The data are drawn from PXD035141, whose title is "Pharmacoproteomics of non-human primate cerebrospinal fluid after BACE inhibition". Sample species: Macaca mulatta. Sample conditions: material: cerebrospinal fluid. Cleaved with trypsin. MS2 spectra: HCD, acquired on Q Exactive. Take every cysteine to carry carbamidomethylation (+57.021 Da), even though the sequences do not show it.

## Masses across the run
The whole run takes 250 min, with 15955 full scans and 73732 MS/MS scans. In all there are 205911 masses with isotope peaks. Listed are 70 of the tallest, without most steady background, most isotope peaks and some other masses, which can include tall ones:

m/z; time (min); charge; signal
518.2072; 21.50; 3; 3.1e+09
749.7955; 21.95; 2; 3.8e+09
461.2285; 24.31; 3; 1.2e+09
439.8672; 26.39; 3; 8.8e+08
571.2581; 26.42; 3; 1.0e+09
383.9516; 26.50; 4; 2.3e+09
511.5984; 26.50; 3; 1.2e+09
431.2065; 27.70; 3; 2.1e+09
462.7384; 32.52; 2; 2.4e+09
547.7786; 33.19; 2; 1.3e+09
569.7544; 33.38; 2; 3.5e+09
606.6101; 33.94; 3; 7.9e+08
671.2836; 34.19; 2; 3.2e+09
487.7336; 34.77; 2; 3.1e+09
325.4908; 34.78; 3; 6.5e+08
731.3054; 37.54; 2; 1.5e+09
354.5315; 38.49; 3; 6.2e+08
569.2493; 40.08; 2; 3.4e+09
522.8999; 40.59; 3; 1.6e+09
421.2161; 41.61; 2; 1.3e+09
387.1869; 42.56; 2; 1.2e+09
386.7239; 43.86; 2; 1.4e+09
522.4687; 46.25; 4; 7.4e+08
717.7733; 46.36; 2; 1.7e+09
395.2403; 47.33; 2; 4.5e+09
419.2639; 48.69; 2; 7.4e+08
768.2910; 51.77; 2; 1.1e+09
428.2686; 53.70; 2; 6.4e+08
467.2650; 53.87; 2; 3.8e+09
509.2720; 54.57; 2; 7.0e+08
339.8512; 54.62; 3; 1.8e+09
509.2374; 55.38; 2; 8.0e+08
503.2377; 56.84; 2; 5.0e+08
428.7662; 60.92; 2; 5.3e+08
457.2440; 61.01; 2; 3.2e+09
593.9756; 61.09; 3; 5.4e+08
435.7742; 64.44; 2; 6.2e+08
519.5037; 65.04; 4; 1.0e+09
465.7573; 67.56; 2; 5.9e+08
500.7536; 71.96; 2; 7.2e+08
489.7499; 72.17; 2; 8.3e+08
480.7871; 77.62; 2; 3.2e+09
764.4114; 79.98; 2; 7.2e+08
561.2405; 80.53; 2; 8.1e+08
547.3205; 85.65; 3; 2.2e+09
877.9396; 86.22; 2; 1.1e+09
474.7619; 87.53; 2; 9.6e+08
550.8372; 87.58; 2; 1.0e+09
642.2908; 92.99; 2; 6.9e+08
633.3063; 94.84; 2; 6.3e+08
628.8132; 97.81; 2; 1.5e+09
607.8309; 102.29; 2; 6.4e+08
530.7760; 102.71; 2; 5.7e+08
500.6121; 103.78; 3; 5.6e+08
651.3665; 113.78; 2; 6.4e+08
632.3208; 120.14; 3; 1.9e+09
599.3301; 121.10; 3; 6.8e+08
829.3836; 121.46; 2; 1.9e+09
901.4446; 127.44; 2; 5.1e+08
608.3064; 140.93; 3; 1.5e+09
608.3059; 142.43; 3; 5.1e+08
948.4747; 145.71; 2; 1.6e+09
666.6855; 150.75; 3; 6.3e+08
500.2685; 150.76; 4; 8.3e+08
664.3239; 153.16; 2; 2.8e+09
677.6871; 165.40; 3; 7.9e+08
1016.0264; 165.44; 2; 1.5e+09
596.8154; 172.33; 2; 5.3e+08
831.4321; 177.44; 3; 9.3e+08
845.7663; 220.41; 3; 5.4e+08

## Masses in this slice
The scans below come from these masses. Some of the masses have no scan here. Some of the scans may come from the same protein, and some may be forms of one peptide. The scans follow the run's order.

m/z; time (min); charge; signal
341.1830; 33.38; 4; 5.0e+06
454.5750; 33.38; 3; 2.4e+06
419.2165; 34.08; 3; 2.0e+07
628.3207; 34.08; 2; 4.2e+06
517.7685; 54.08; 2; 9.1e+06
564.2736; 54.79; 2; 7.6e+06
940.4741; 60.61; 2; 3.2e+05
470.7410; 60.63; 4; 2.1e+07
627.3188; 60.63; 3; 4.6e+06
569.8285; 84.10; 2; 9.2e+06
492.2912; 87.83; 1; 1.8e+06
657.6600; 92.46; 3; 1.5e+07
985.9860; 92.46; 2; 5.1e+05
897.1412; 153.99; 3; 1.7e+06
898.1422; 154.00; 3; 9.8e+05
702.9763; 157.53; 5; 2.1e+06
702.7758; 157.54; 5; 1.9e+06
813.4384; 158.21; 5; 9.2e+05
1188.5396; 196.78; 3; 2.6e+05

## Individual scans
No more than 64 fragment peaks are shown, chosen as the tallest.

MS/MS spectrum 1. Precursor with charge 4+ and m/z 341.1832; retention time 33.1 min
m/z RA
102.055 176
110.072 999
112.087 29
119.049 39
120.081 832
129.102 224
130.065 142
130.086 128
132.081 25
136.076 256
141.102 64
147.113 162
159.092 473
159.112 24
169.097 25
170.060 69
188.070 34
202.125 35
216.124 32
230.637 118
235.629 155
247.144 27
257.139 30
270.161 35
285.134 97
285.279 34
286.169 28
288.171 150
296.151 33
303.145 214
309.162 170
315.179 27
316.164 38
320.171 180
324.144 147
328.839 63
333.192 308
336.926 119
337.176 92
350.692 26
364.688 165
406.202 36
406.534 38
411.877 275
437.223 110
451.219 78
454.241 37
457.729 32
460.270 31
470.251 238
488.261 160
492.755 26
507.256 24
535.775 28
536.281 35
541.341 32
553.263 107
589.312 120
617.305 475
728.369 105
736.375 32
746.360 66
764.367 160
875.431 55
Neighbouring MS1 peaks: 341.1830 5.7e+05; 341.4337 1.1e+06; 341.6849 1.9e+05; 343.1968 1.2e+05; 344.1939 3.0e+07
Top hit: KYRPAEFHWK
Probability correct: 99%
From: Beta-catenin-interacting protein 1 (CLSTN1, F7HLC4)
Ion assignments: 147.113 is y1, 333.192 is y2, 470.251 is y3, 235.629 is y3^2, 309.162 is y4^2, 746.360 is y5, 457.729 is y7^2, 535.775 is y8^2, 617.305 is y9^2, 411.877 is y9^3, 129.102 is y1-18, 130.086 is y1-17, 315.179 is y2-18, 316.164 is y2-17, 216.124 is b3-17^2, 728.369 is b6-17, 364.688 is b6-17^2, 875.431 is b7-17, 336.926 is precursor-17^4, 141.102 is internal PA-28, 169.097 is internal PA, 257.139 is internal FH-28, 285.134 is internal FH, 296.151 is internal HW-28, 320.171 is internal YR, 324.144 is internal HW, 454.241 is internal RPAE, 488.261 is internal YRPA, 102.055 is Imm-E, 110.072 is Imm-H, 112.087 is Imm-R-17, 120.081 is Imm-F, 136.076 is Imm-Y, 159.092 is Imm-W, 337.176 is precursor-17^4 13C, 536.281 is y8^2 13C

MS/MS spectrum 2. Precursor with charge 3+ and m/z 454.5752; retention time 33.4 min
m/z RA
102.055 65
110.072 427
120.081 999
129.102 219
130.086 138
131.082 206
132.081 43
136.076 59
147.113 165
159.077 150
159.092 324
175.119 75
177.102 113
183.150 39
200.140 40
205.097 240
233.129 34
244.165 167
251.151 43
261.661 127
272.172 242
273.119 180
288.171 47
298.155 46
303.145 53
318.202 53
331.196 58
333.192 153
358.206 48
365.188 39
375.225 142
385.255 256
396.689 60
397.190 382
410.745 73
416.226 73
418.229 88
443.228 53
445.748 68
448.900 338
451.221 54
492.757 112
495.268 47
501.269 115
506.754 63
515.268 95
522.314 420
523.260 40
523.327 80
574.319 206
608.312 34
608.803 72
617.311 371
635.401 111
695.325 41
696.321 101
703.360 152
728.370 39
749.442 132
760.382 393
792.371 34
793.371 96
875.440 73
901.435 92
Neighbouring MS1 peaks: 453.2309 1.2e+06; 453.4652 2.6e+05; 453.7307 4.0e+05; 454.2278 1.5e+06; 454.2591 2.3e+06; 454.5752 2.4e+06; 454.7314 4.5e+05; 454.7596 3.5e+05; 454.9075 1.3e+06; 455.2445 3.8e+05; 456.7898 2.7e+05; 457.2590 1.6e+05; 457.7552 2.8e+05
Top hit: KYRPAEFHWK
Probability correct: 90%
From: Beta-catenin-interacting protein 1 (CLSTN1, F7HLC4)
Ion assignments: 147.113 is y1, 333.192 is y2, 617.311 is y4, 515.268 is b8^2, 608.312 is b9^2, 129.102 is y1-18, 130.086 is y1-17, 608.803 is y9-17^2, 728.370 is b6-17, 875.440 is b7-17, 506.754 is b8-17^2, 448.900 is precursor-17^3, 102.055 is Imm-E, 110.072 is Imm-H, 120.081 is Imm-F, 136.076 is Imm-Y, 159.092 is Imm-W
Probably mixed in: SANLHLPR (2+), giving 159.077 is b2, 175.119 is y1, 272.172 is y2, 273.119 is b3, 385.255 is y3, 522.314 is y4, 523.260 is b5, 635.401 is y5, 749.442 is y6

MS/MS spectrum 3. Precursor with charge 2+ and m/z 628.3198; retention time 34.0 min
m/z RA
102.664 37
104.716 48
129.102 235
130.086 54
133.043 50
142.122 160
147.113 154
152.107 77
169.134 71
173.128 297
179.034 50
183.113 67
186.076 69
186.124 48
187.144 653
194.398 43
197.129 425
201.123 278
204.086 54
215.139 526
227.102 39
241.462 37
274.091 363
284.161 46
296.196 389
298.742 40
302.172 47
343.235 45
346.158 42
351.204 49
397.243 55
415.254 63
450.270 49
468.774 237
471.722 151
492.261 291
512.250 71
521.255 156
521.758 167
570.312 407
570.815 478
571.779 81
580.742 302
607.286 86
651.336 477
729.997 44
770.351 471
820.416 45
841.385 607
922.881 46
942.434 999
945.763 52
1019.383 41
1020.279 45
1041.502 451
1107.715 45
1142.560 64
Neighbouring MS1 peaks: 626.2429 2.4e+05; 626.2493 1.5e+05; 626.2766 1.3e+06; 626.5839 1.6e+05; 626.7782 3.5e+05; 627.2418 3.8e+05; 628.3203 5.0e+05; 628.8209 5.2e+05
Top hit: LTVTAYDCGKK
Probability correct: 99%
From: Beta-catenin-interacting protein 1 (CLSTN1, F7HLC4)
Ion assignments: 147.113 is y1, 492.261 is y4, 607.286 is y5, 770.351 is y6, 841.385 is y7, 942.434 is y8, 471.722 is y8^2, 1041.502 is y9, 521.255 is y9^2, 1142.560 is y10, 571.779 is y10^2, 215.139 is b2, 415.254 is b4, 129.102 is y1-18, 130.086 is y1-17, 512.250 is y9-18^2, 197.129 is b2-18, 296.196 is b3-18, 397.243 is b4-18, 187.144 is a2, 173.128 is internal TV-28, 183.113 is internal TV-18, 186.124 is internal GK, 201.123 is internal TV, 284.161 is internal TVT-18, 302.172 is internal TVT, 133.043 is Imm-C(cam), 521.758 is y9^2 13C

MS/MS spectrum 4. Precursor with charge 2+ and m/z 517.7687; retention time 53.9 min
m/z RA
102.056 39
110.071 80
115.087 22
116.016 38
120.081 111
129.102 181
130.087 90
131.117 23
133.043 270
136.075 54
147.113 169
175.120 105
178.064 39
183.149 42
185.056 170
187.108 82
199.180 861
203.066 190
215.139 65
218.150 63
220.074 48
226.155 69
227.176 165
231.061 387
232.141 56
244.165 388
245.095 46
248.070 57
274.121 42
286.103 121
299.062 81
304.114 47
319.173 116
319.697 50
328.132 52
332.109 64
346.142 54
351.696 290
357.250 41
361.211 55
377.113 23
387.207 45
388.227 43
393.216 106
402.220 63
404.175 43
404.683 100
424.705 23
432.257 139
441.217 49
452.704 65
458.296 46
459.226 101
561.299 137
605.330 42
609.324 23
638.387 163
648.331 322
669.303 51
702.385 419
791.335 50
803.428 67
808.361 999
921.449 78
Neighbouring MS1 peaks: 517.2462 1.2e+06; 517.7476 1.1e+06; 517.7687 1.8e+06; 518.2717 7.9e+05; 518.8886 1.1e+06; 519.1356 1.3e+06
Top hit: LICSELSGR
Probability correct: 99%
From: Beta-catenin-interacting protein 1 (CLSTN1, F7HLC4)
Ion assignments: 175.120 is y1, 232.141 is y2, 319.173 is y3, 432.257 is y4, 561.299 is y5, 648.331 is y6, 808.361 is y7, 404.683 is y7^2, 921.449 is y8, 227.176 is b2, 387.207 is b3, 791.335 is y7-17, 199.180 is a2, 377.113 is internal CSE, 102.056 is Imm-E, 133.043 is Imm-C(cam)

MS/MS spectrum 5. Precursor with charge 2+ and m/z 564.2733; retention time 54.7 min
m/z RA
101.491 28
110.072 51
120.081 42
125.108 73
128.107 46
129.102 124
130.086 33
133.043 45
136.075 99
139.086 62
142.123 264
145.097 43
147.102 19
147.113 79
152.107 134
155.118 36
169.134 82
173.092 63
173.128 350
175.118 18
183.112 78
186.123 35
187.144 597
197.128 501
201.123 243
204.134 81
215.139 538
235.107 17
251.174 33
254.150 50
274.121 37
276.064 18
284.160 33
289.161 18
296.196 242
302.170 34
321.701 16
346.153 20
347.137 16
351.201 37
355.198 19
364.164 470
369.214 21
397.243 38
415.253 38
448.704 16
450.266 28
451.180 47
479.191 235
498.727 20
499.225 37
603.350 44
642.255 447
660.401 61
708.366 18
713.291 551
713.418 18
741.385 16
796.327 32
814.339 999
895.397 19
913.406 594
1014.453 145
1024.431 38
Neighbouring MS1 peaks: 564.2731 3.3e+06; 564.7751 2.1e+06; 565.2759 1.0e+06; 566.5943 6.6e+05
Relative to scan 3, the neutral mass is about 128.09 Da lighter. The peaks in common include that scan's b2, b4 and y1. Shifted by that mass: scan 3's y4 to 364.164 (y3 here), y5 to 479.191 (y4 here), y6 to 642.255 (y5 here), y7 to 713.291 (y6 here), y8 to 814.339 (y7 here).
Top hit: LTVTAYDCGK
Probability correct: 99%
From: Beta-catenin-interacting protein 1 (CLSTN1, F7HLC4)
Ion assignments: 147.113 is y1, 204.134 is y2, 364.164 is y3, 479.191 is y4, 642.255 is y5, 713.291 is y6, 814.339 is y7, 913.406 is y8, 1014.453 is y9, 215.139 is b2, 415.253 is b4, 129.102 is y1-18, 130.086 is y1-17, 186.123 is y2-18, 346.153 is y3-18, 347.137 is y3-17, 796.327 is y7-18, 895.397 is y8-18, 498.727 is y9-18^2, 197.128 is b2-18, 296.196 is b3-18, 397.243 is b4-18, 187.144 is a2, 145.097 is internal TA-28, 173.092 is internal TA, 173.128 is internal TV-28, 183.112 is internal TV-18, 201.123 is internal TV, 235.107 is internal AY, 276.064 is internal DC, 284.160 is internal TVT-18, 302.170 is internal TVT, 451.180 is internal TAYD, 133.043 is Imm-C(cam), 136.075 is Imm-Y

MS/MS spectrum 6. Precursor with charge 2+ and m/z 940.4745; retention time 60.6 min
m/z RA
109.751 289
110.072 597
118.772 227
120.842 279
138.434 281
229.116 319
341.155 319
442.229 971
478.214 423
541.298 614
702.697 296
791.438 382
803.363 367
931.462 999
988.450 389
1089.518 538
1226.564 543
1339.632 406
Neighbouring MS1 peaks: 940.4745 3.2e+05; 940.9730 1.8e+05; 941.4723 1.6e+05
Top hit: VEVNVIHTANPVEHANH
Probability correct: 99%
From: Beta-catenin-interacting protein 1 (CLSTN1, F7HLC4)
Ion assignments: 341.155 is y3, 478.214 is y4, 988.450 is y9, 1089.518 is y10, 1226.564 is y11, 1339.632 is y12, 229.116 is b2, 442.229 is b4, 541.298 is b5, 791.438 is b7, 931.462 is precursor-18^2, 110.072 is Imm-H

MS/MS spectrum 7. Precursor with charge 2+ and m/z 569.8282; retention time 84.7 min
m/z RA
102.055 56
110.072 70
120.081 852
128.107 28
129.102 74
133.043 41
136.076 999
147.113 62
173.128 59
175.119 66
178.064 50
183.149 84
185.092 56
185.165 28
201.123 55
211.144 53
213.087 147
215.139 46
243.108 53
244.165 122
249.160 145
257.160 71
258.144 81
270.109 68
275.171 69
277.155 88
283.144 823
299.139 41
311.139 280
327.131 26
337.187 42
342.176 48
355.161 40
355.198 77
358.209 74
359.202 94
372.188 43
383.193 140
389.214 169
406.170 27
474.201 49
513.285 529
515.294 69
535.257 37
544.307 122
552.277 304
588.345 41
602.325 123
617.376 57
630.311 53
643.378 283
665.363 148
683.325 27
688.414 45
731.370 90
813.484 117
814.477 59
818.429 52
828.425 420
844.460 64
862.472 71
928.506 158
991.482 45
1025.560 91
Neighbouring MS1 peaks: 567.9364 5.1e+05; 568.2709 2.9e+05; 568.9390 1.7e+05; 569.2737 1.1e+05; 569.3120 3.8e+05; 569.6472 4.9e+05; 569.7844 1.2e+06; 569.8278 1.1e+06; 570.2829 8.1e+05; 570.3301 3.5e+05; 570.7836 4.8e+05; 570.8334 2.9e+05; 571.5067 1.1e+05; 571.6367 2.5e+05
Top hit: IPDGIVSVNPK
Probability correct: 99%
From: Beta-catenin-interacting protein 1 (CLSTN1, F7HLC4)
Ion assignments: 147.113 is y1, 244.165 is y2, 358.209 is y3, 544.307 is y5, 643.378 is y6, 813.484 is y8, 928.506 is y9, 1025.560 is y10, 513.285 is y10^2, 211.144 is b2, 383.193 is b4, 129.102 is y1-18, 183.149 is a2, 355.198 is a4, 270.109 is internal PDG
Probably mixed in: FYYIYNQK (2+), giving 275.171 is y2, 311.139 is b2, 389.214 is y3, 474.201 is b3, 552.277 is y4, 665.363 is y5, 828.425 is y6, 991.482 is y7

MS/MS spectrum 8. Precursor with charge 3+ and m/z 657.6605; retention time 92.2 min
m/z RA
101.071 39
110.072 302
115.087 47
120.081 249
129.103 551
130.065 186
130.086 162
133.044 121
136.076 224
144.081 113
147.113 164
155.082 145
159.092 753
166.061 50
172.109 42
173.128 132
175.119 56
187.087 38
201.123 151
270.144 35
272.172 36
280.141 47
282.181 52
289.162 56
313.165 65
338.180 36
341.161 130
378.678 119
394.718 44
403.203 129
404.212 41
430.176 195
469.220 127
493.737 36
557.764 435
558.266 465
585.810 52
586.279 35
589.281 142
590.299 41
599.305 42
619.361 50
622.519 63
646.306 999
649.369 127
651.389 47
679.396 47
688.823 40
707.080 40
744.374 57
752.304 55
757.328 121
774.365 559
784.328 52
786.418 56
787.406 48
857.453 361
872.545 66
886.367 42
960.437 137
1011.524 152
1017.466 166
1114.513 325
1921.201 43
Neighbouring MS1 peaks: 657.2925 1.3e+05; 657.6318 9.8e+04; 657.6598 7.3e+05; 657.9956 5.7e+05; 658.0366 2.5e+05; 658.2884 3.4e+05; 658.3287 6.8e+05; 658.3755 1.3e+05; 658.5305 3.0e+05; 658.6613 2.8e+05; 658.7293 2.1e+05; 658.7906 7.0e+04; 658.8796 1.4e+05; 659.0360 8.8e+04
Top hit: ISVKPTCAPGWQGWNNR
Probability correct: 99%
From: Beta-catenin-interacting protein 1 (CLSTN1, F7HLC4)
Ion assignments: 175.119 is y1, 289.162 is y2, 403.203 is y3, 589.281 is y4, 646.306 is y5, 774.365 is y6, 960.437 is y7, 1017.466 is y8, 1114.513 is y9, 557.764 is y9^2, 201.123 is b2, 786.418 is b7, 857.453 is b8, 1011.524 is b10, 599.305 is b11^2, 757.328 is y6-17, 282.181 is b3-18, 590.299 is b11-18^2, 173.128 is a2, 155.082 is internal PG, 341.161 is internal PGW, 430.176 is internal PTCA, 469.220 is internal PGWQ, 101.071 is Imm-Q, 133.044 is Imm-C(cam), 159.092 is Imm-W, 558.266 is y9^2 13C

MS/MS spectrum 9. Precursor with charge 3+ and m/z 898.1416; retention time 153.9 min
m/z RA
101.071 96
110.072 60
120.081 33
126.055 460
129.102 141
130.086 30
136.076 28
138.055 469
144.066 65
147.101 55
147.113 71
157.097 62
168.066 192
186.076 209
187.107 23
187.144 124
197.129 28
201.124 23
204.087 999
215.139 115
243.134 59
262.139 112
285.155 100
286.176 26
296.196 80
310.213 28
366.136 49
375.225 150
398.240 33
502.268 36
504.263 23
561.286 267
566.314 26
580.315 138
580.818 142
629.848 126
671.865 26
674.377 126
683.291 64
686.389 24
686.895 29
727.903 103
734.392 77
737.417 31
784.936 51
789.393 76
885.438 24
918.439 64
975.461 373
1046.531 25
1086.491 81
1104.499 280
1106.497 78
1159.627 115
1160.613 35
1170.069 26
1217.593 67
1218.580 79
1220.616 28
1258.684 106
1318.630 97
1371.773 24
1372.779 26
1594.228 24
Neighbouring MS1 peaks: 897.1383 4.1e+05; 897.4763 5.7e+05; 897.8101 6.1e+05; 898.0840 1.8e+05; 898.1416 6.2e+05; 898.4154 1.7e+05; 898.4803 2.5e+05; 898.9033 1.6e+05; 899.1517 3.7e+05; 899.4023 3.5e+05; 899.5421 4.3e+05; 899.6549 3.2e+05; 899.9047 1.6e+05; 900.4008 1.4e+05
Top hit: GVQIQAHPSQLVLTLEGEDIGELDK at M+3
Probability correct: 99%
From: Beta-catenin-interacting protein 1 (CLSTN1, F7HLC4)
Ion assignments: 147.113 is y1, 262.139 is y2, 375.225 is y3, 504.263 is y4, 561.286 is y5, 674.377 is y6, 789.393 is y7, 918.439 is y8, 975.461 is y9, 1104.499 is y10, 1217.593 is y11, 1318.630 is y12, 157.097 is b2, 285.155 is b3, 398.240 is b4, 734.392 is b7, 1046.531 is b10, 1159.627 is b11, 580.315 is b11^2, 1258.684 is b12, 629.848 is b12^2, 1371.773 is b13, 686.389 is b13^2, 130.086 is y1-17, 1086.491 is y10-18, 727.903 is b14-18^2, 784.936 is b15-17^2, 129.102 is a2, 187.144 is internal LT-28, 197.129 is internal LT-18, 215.139 is internal LT, 243.134 is internal LE, 101.071 is Imm-Q, 110.072 is Imm-H, 580.818 is b11^2 13C, 686.895 is b13^2 13C, 1372.779 is b13 13C

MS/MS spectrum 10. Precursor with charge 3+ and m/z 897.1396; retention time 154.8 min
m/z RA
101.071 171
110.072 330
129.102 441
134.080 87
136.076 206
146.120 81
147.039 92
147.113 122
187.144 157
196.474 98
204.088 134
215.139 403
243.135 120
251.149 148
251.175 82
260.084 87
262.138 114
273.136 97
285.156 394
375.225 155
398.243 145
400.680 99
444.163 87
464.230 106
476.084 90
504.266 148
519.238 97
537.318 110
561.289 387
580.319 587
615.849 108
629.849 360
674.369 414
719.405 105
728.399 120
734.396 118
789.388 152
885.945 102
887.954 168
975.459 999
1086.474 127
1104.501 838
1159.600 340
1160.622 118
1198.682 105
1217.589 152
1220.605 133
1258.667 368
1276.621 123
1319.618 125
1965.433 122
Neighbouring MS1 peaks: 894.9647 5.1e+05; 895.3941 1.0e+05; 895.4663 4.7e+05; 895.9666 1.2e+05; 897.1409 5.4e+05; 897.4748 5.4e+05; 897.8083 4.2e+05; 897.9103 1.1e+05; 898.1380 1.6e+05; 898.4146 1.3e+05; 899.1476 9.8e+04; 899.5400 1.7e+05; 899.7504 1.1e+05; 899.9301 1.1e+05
Top hit: GVQIQAHPSQLVLTLEGEDIGELDK
Probability correct: 99%
From: Beta-catenin-interacting protein 1 (CLSTN1, F7HLC4)
Ion assignments: 147.113 is y1, 262.138 is y2, 375.225 is y3, 504.266 is y4, 561.289 is y5, 674.369 is y6, 789.388 is y7, 975.459 is y9, 1104.501 is y10, 1217.589 is y11, 285.156 is b3, 398.243 is b4, 734.396 is b7, 1159.600 is b11, 580.319 is b11^2, 1258.667 is b12, 629.849 is b12^2, 1086.474 is y10-18, 728.399 is b14-17^2, 129.102 is a2, 187.144 is internal LT-28, 215.139 is internal LT, 243.135 is internal LE, 101.071 is Imm-Q, 110.072 is Imm-H

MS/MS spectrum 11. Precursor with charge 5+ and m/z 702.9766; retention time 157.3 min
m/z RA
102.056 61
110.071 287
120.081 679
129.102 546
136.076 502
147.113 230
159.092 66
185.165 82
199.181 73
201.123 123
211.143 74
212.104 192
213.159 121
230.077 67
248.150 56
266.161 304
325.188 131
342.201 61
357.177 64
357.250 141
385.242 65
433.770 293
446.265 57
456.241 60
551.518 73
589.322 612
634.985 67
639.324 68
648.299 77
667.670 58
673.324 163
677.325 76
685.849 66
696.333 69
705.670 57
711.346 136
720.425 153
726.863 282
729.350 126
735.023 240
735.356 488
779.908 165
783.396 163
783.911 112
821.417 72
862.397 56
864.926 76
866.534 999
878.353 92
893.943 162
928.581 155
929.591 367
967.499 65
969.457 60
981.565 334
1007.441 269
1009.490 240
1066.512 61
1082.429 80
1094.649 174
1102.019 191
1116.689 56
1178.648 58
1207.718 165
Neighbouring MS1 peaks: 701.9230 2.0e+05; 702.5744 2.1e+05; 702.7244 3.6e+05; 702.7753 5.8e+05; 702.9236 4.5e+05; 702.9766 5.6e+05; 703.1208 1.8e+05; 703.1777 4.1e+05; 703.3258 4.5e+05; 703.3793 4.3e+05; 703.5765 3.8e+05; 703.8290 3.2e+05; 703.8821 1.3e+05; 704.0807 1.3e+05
Top hit: HKPWLEPTYHGIVTENDNAVLLDPPLIALDK at M+2
Probability correct: 90%
From: Beta-catenin-interacting protein 1 (CLSTN1, F7HLC4)
Ion assignments: 147.113 is y1, 446.265 is y4, 385.242 is y7^2, 866.534 is y8, 433.770 is y8^2, 981.565 is y9, 1094.649 is y10, 1207.718 is y11, 266.161 is b2, 779.908 is b13^2, 634.985 is b16^3, 1009.490 is b17^2, 673.324 is b17^3, 1066.512 is b18^2, 711.346 is b18^3, 1102.019 is b19^2, 735.023 is b19^3, 129.102 is y1-18, 967.499 is y18-17^2, 248.150 is b2-18, 821.417 is b14-18^2, 185.165 is internal IV-28, 201.123 is internal VT, 211.143 is internal PL, 213.159 is internal IV, 230.077 is internal ND, 342.201 is internal LLD, 102.056 is Imm-E, 110.071 is Imm-H, 136.076 is Imm-Y, 159.092 is Imm-W, 735.356 is b19^3 13C

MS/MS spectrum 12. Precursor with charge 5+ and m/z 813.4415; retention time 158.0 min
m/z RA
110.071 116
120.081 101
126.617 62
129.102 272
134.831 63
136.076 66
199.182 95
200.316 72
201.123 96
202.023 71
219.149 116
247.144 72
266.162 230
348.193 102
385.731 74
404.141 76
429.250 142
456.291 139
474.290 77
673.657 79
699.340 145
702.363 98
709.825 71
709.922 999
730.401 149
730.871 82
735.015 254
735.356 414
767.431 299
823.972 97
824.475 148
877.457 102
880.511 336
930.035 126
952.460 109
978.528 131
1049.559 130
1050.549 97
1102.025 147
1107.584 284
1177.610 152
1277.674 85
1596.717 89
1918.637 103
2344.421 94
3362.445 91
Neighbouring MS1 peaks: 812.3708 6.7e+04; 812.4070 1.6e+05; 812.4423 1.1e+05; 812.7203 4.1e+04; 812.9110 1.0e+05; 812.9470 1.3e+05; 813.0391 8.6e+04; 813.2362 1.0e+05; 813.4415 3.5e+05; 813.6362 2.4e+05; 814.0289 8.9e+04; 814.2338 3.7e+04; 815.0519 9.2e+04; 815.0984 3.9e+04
Top hit: HKPWLEPTYHGIVTENDNAVLLDPPLIALDKDAPLR at M+2
Probability correct: 60%
From: Beta-catenin-interacting protein 1 (CLSTN1, F7HLC4), if the peptide is right
Ion assignments: 456.291 is y4, 709.922 is y13^2, 767.431 is y14^2, 823.972 is y15^2, 880.511 is y16^2, 930.035 is y17^2, 266.162 is b2, 1102.025 is b19^2, 735.015 is b19^3, 201.123 is internal VT, 110.071 is Imm-H, 136.076 is Imm-Y, 735.356 is b19^3 13C, 824.475 is y15^2 13C

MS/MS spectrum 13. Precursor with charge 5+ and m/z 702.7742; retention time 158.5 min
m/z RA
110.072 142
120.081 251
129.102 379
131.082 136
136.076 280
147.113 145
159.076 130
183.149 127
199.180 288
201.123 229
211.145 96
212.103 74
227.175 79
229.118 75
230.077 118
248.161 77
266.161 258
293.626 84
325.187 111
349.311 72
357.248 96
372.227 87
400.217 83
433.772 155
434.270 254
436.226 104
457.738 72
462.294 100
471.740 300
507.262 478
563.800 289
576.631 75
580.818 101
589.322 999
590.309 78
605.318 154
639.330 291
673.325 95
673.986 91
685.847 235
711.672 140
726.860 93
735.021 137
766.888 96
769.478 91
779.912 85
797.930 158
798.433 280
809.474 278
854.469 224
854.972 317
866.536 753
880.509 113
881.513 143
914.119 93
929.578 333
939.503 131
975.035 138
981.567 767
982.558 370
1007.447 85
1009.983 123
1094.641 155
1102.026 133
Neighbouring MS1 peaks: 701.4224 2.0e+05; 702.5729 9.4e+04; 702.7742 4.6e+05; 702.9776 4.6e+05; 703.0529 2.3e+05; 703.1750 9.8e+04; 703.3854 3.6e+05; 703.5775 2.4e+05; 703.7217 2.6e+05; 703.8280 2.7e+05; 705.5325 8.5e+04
Top hit: HKPWLEPTYHGIVTENDNAVLLDPPLIALDK at M+1
Probability correct: 75%
Other candidates: HKPWLEPTYHGIVTEN(+0.98)DNAVLLDPPLIALDK (prob. 10%)
The extra dalton could be deamidation or an isotope peak.
From: Beta-catenin-interacting protein 1 (CLSTN1, F7HLC4)
Ion assignments, assuming the first: 147.113 is y1, 769.478 is y7, 866.536 is y8, 433.772 is y8^2, 981.567 is y9, 1094.641 is y10, 266.161 is b2, 779.912 is b13^2, 673.325 is b17^3, 1102.026 is b19^2, 735.021 is b19^3, 914.119 is b24^3, 129.102 is y1-18, 436.226 is b7-17^2, 110.072 is Imm-H, 136.076 is Imm-Y, 434.270 is y8^2 13C

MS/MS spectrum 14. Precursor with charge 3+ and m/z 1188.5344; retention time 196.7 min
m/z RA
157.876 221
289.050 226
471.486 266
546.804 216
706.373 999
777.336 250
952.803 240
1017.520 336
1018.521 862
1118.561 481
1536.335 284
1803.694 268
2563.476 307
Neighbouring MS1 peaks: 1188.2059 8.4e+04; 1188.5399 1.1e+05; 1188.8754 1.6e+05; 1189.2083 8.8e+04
Top hit: VEAMDADCSPQFSQ(+0.98)ICSYEIITPDVPFTVDK
Probability correct: 25%
Other candidates: VEAMDADCSPQ(+0.98)FSQICSYEIITPDVPFTVDK (prob. 25%); VEAMDADCSPQFSQICSYEIITPDVPFTVDK at M+1 (prob. 10%)
The extra dalton could be deamidation or an isotope peak.
From: Beta-catenin-interacting protein 1 (CLSTN1, F7HLC4), if the peptide is right
Ion assignments, assuming the first: 706.373 is y6, 1017.520 is y9, 1118.561 is y10

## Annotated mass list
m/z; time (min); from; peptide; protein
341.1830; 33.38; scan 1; KYRPAEFHWK; CLSTN1
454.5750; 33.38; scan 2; KYRPAEFHWK; CLSTN1
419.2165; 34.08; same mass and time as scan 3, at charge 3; LTVTAYDCGKK; CLSTN1
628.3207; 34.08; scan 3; LTVTAYDCGKK; CLSTN1
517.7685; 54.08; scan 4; LICSELSGR; CLSTN1
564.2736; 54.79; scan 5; LTVTAYDCGK; CLSTN1
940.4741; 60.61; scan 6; VEVNVIHTANPVEHANH; CLSTN1
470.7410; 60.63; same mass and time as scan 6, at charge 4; VEVNVIHTANPVEHANH; CLSTN1
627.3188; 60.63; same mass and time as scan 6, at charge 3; VEVNVIHTANPVEHANH; CLSTN1
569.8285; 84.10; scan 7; IPDGIVSVNPK; CLSTN1
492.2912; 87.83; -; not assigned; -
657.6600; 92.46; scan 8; ISVKPTCAPGWQGWNNR; CLSTN1
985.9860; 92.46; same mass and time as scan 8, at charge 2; ISVKPTCAPGWQGWNNR; CLSTN1
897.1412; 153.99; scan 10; GVQIQAHPSQLVLTLEGEDIGELDK; CLSTN1
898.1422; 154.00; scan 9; GVQIQAHPSQLVLTLEGEDIGELDK at M+3; CLSTN1
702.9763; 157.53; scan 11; HKPWLEPTYHGIVTENDNAVLLDPPLIALDK at M+2; CLSTN1
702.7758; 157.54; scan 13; HKPWLEPTYHGIVTENDNAVLLDPPLIALDK at M+1 (uncertain); CLSTN1
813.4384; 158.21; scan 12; HKPWLEPTYHGIVTENDNAVLLDPPLIALDKDAPLR at M+2 (uncertain); CLSTN1, if the peptide is right
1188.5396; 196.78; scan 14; VEAMDADCSPQFSQ(+0.98)ICSYEIITPDVPFTVDK (only a guess); CLSTN1, if the peptide is right

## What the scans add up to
- Scans 1, 2, 3, 4, 5, 6, 7, 8, 9, 10, 11 and 13: 9 peptides of Beta-catenin-interacting protein 1 (CLSTN1, F7HLC4). These scans cover residues 111-141, 302-312, 322-338, 440-450, 507-516, 643-667, 859-867 and 875-891 of its 1104 residues. Scans 12 and 14 may belong here too.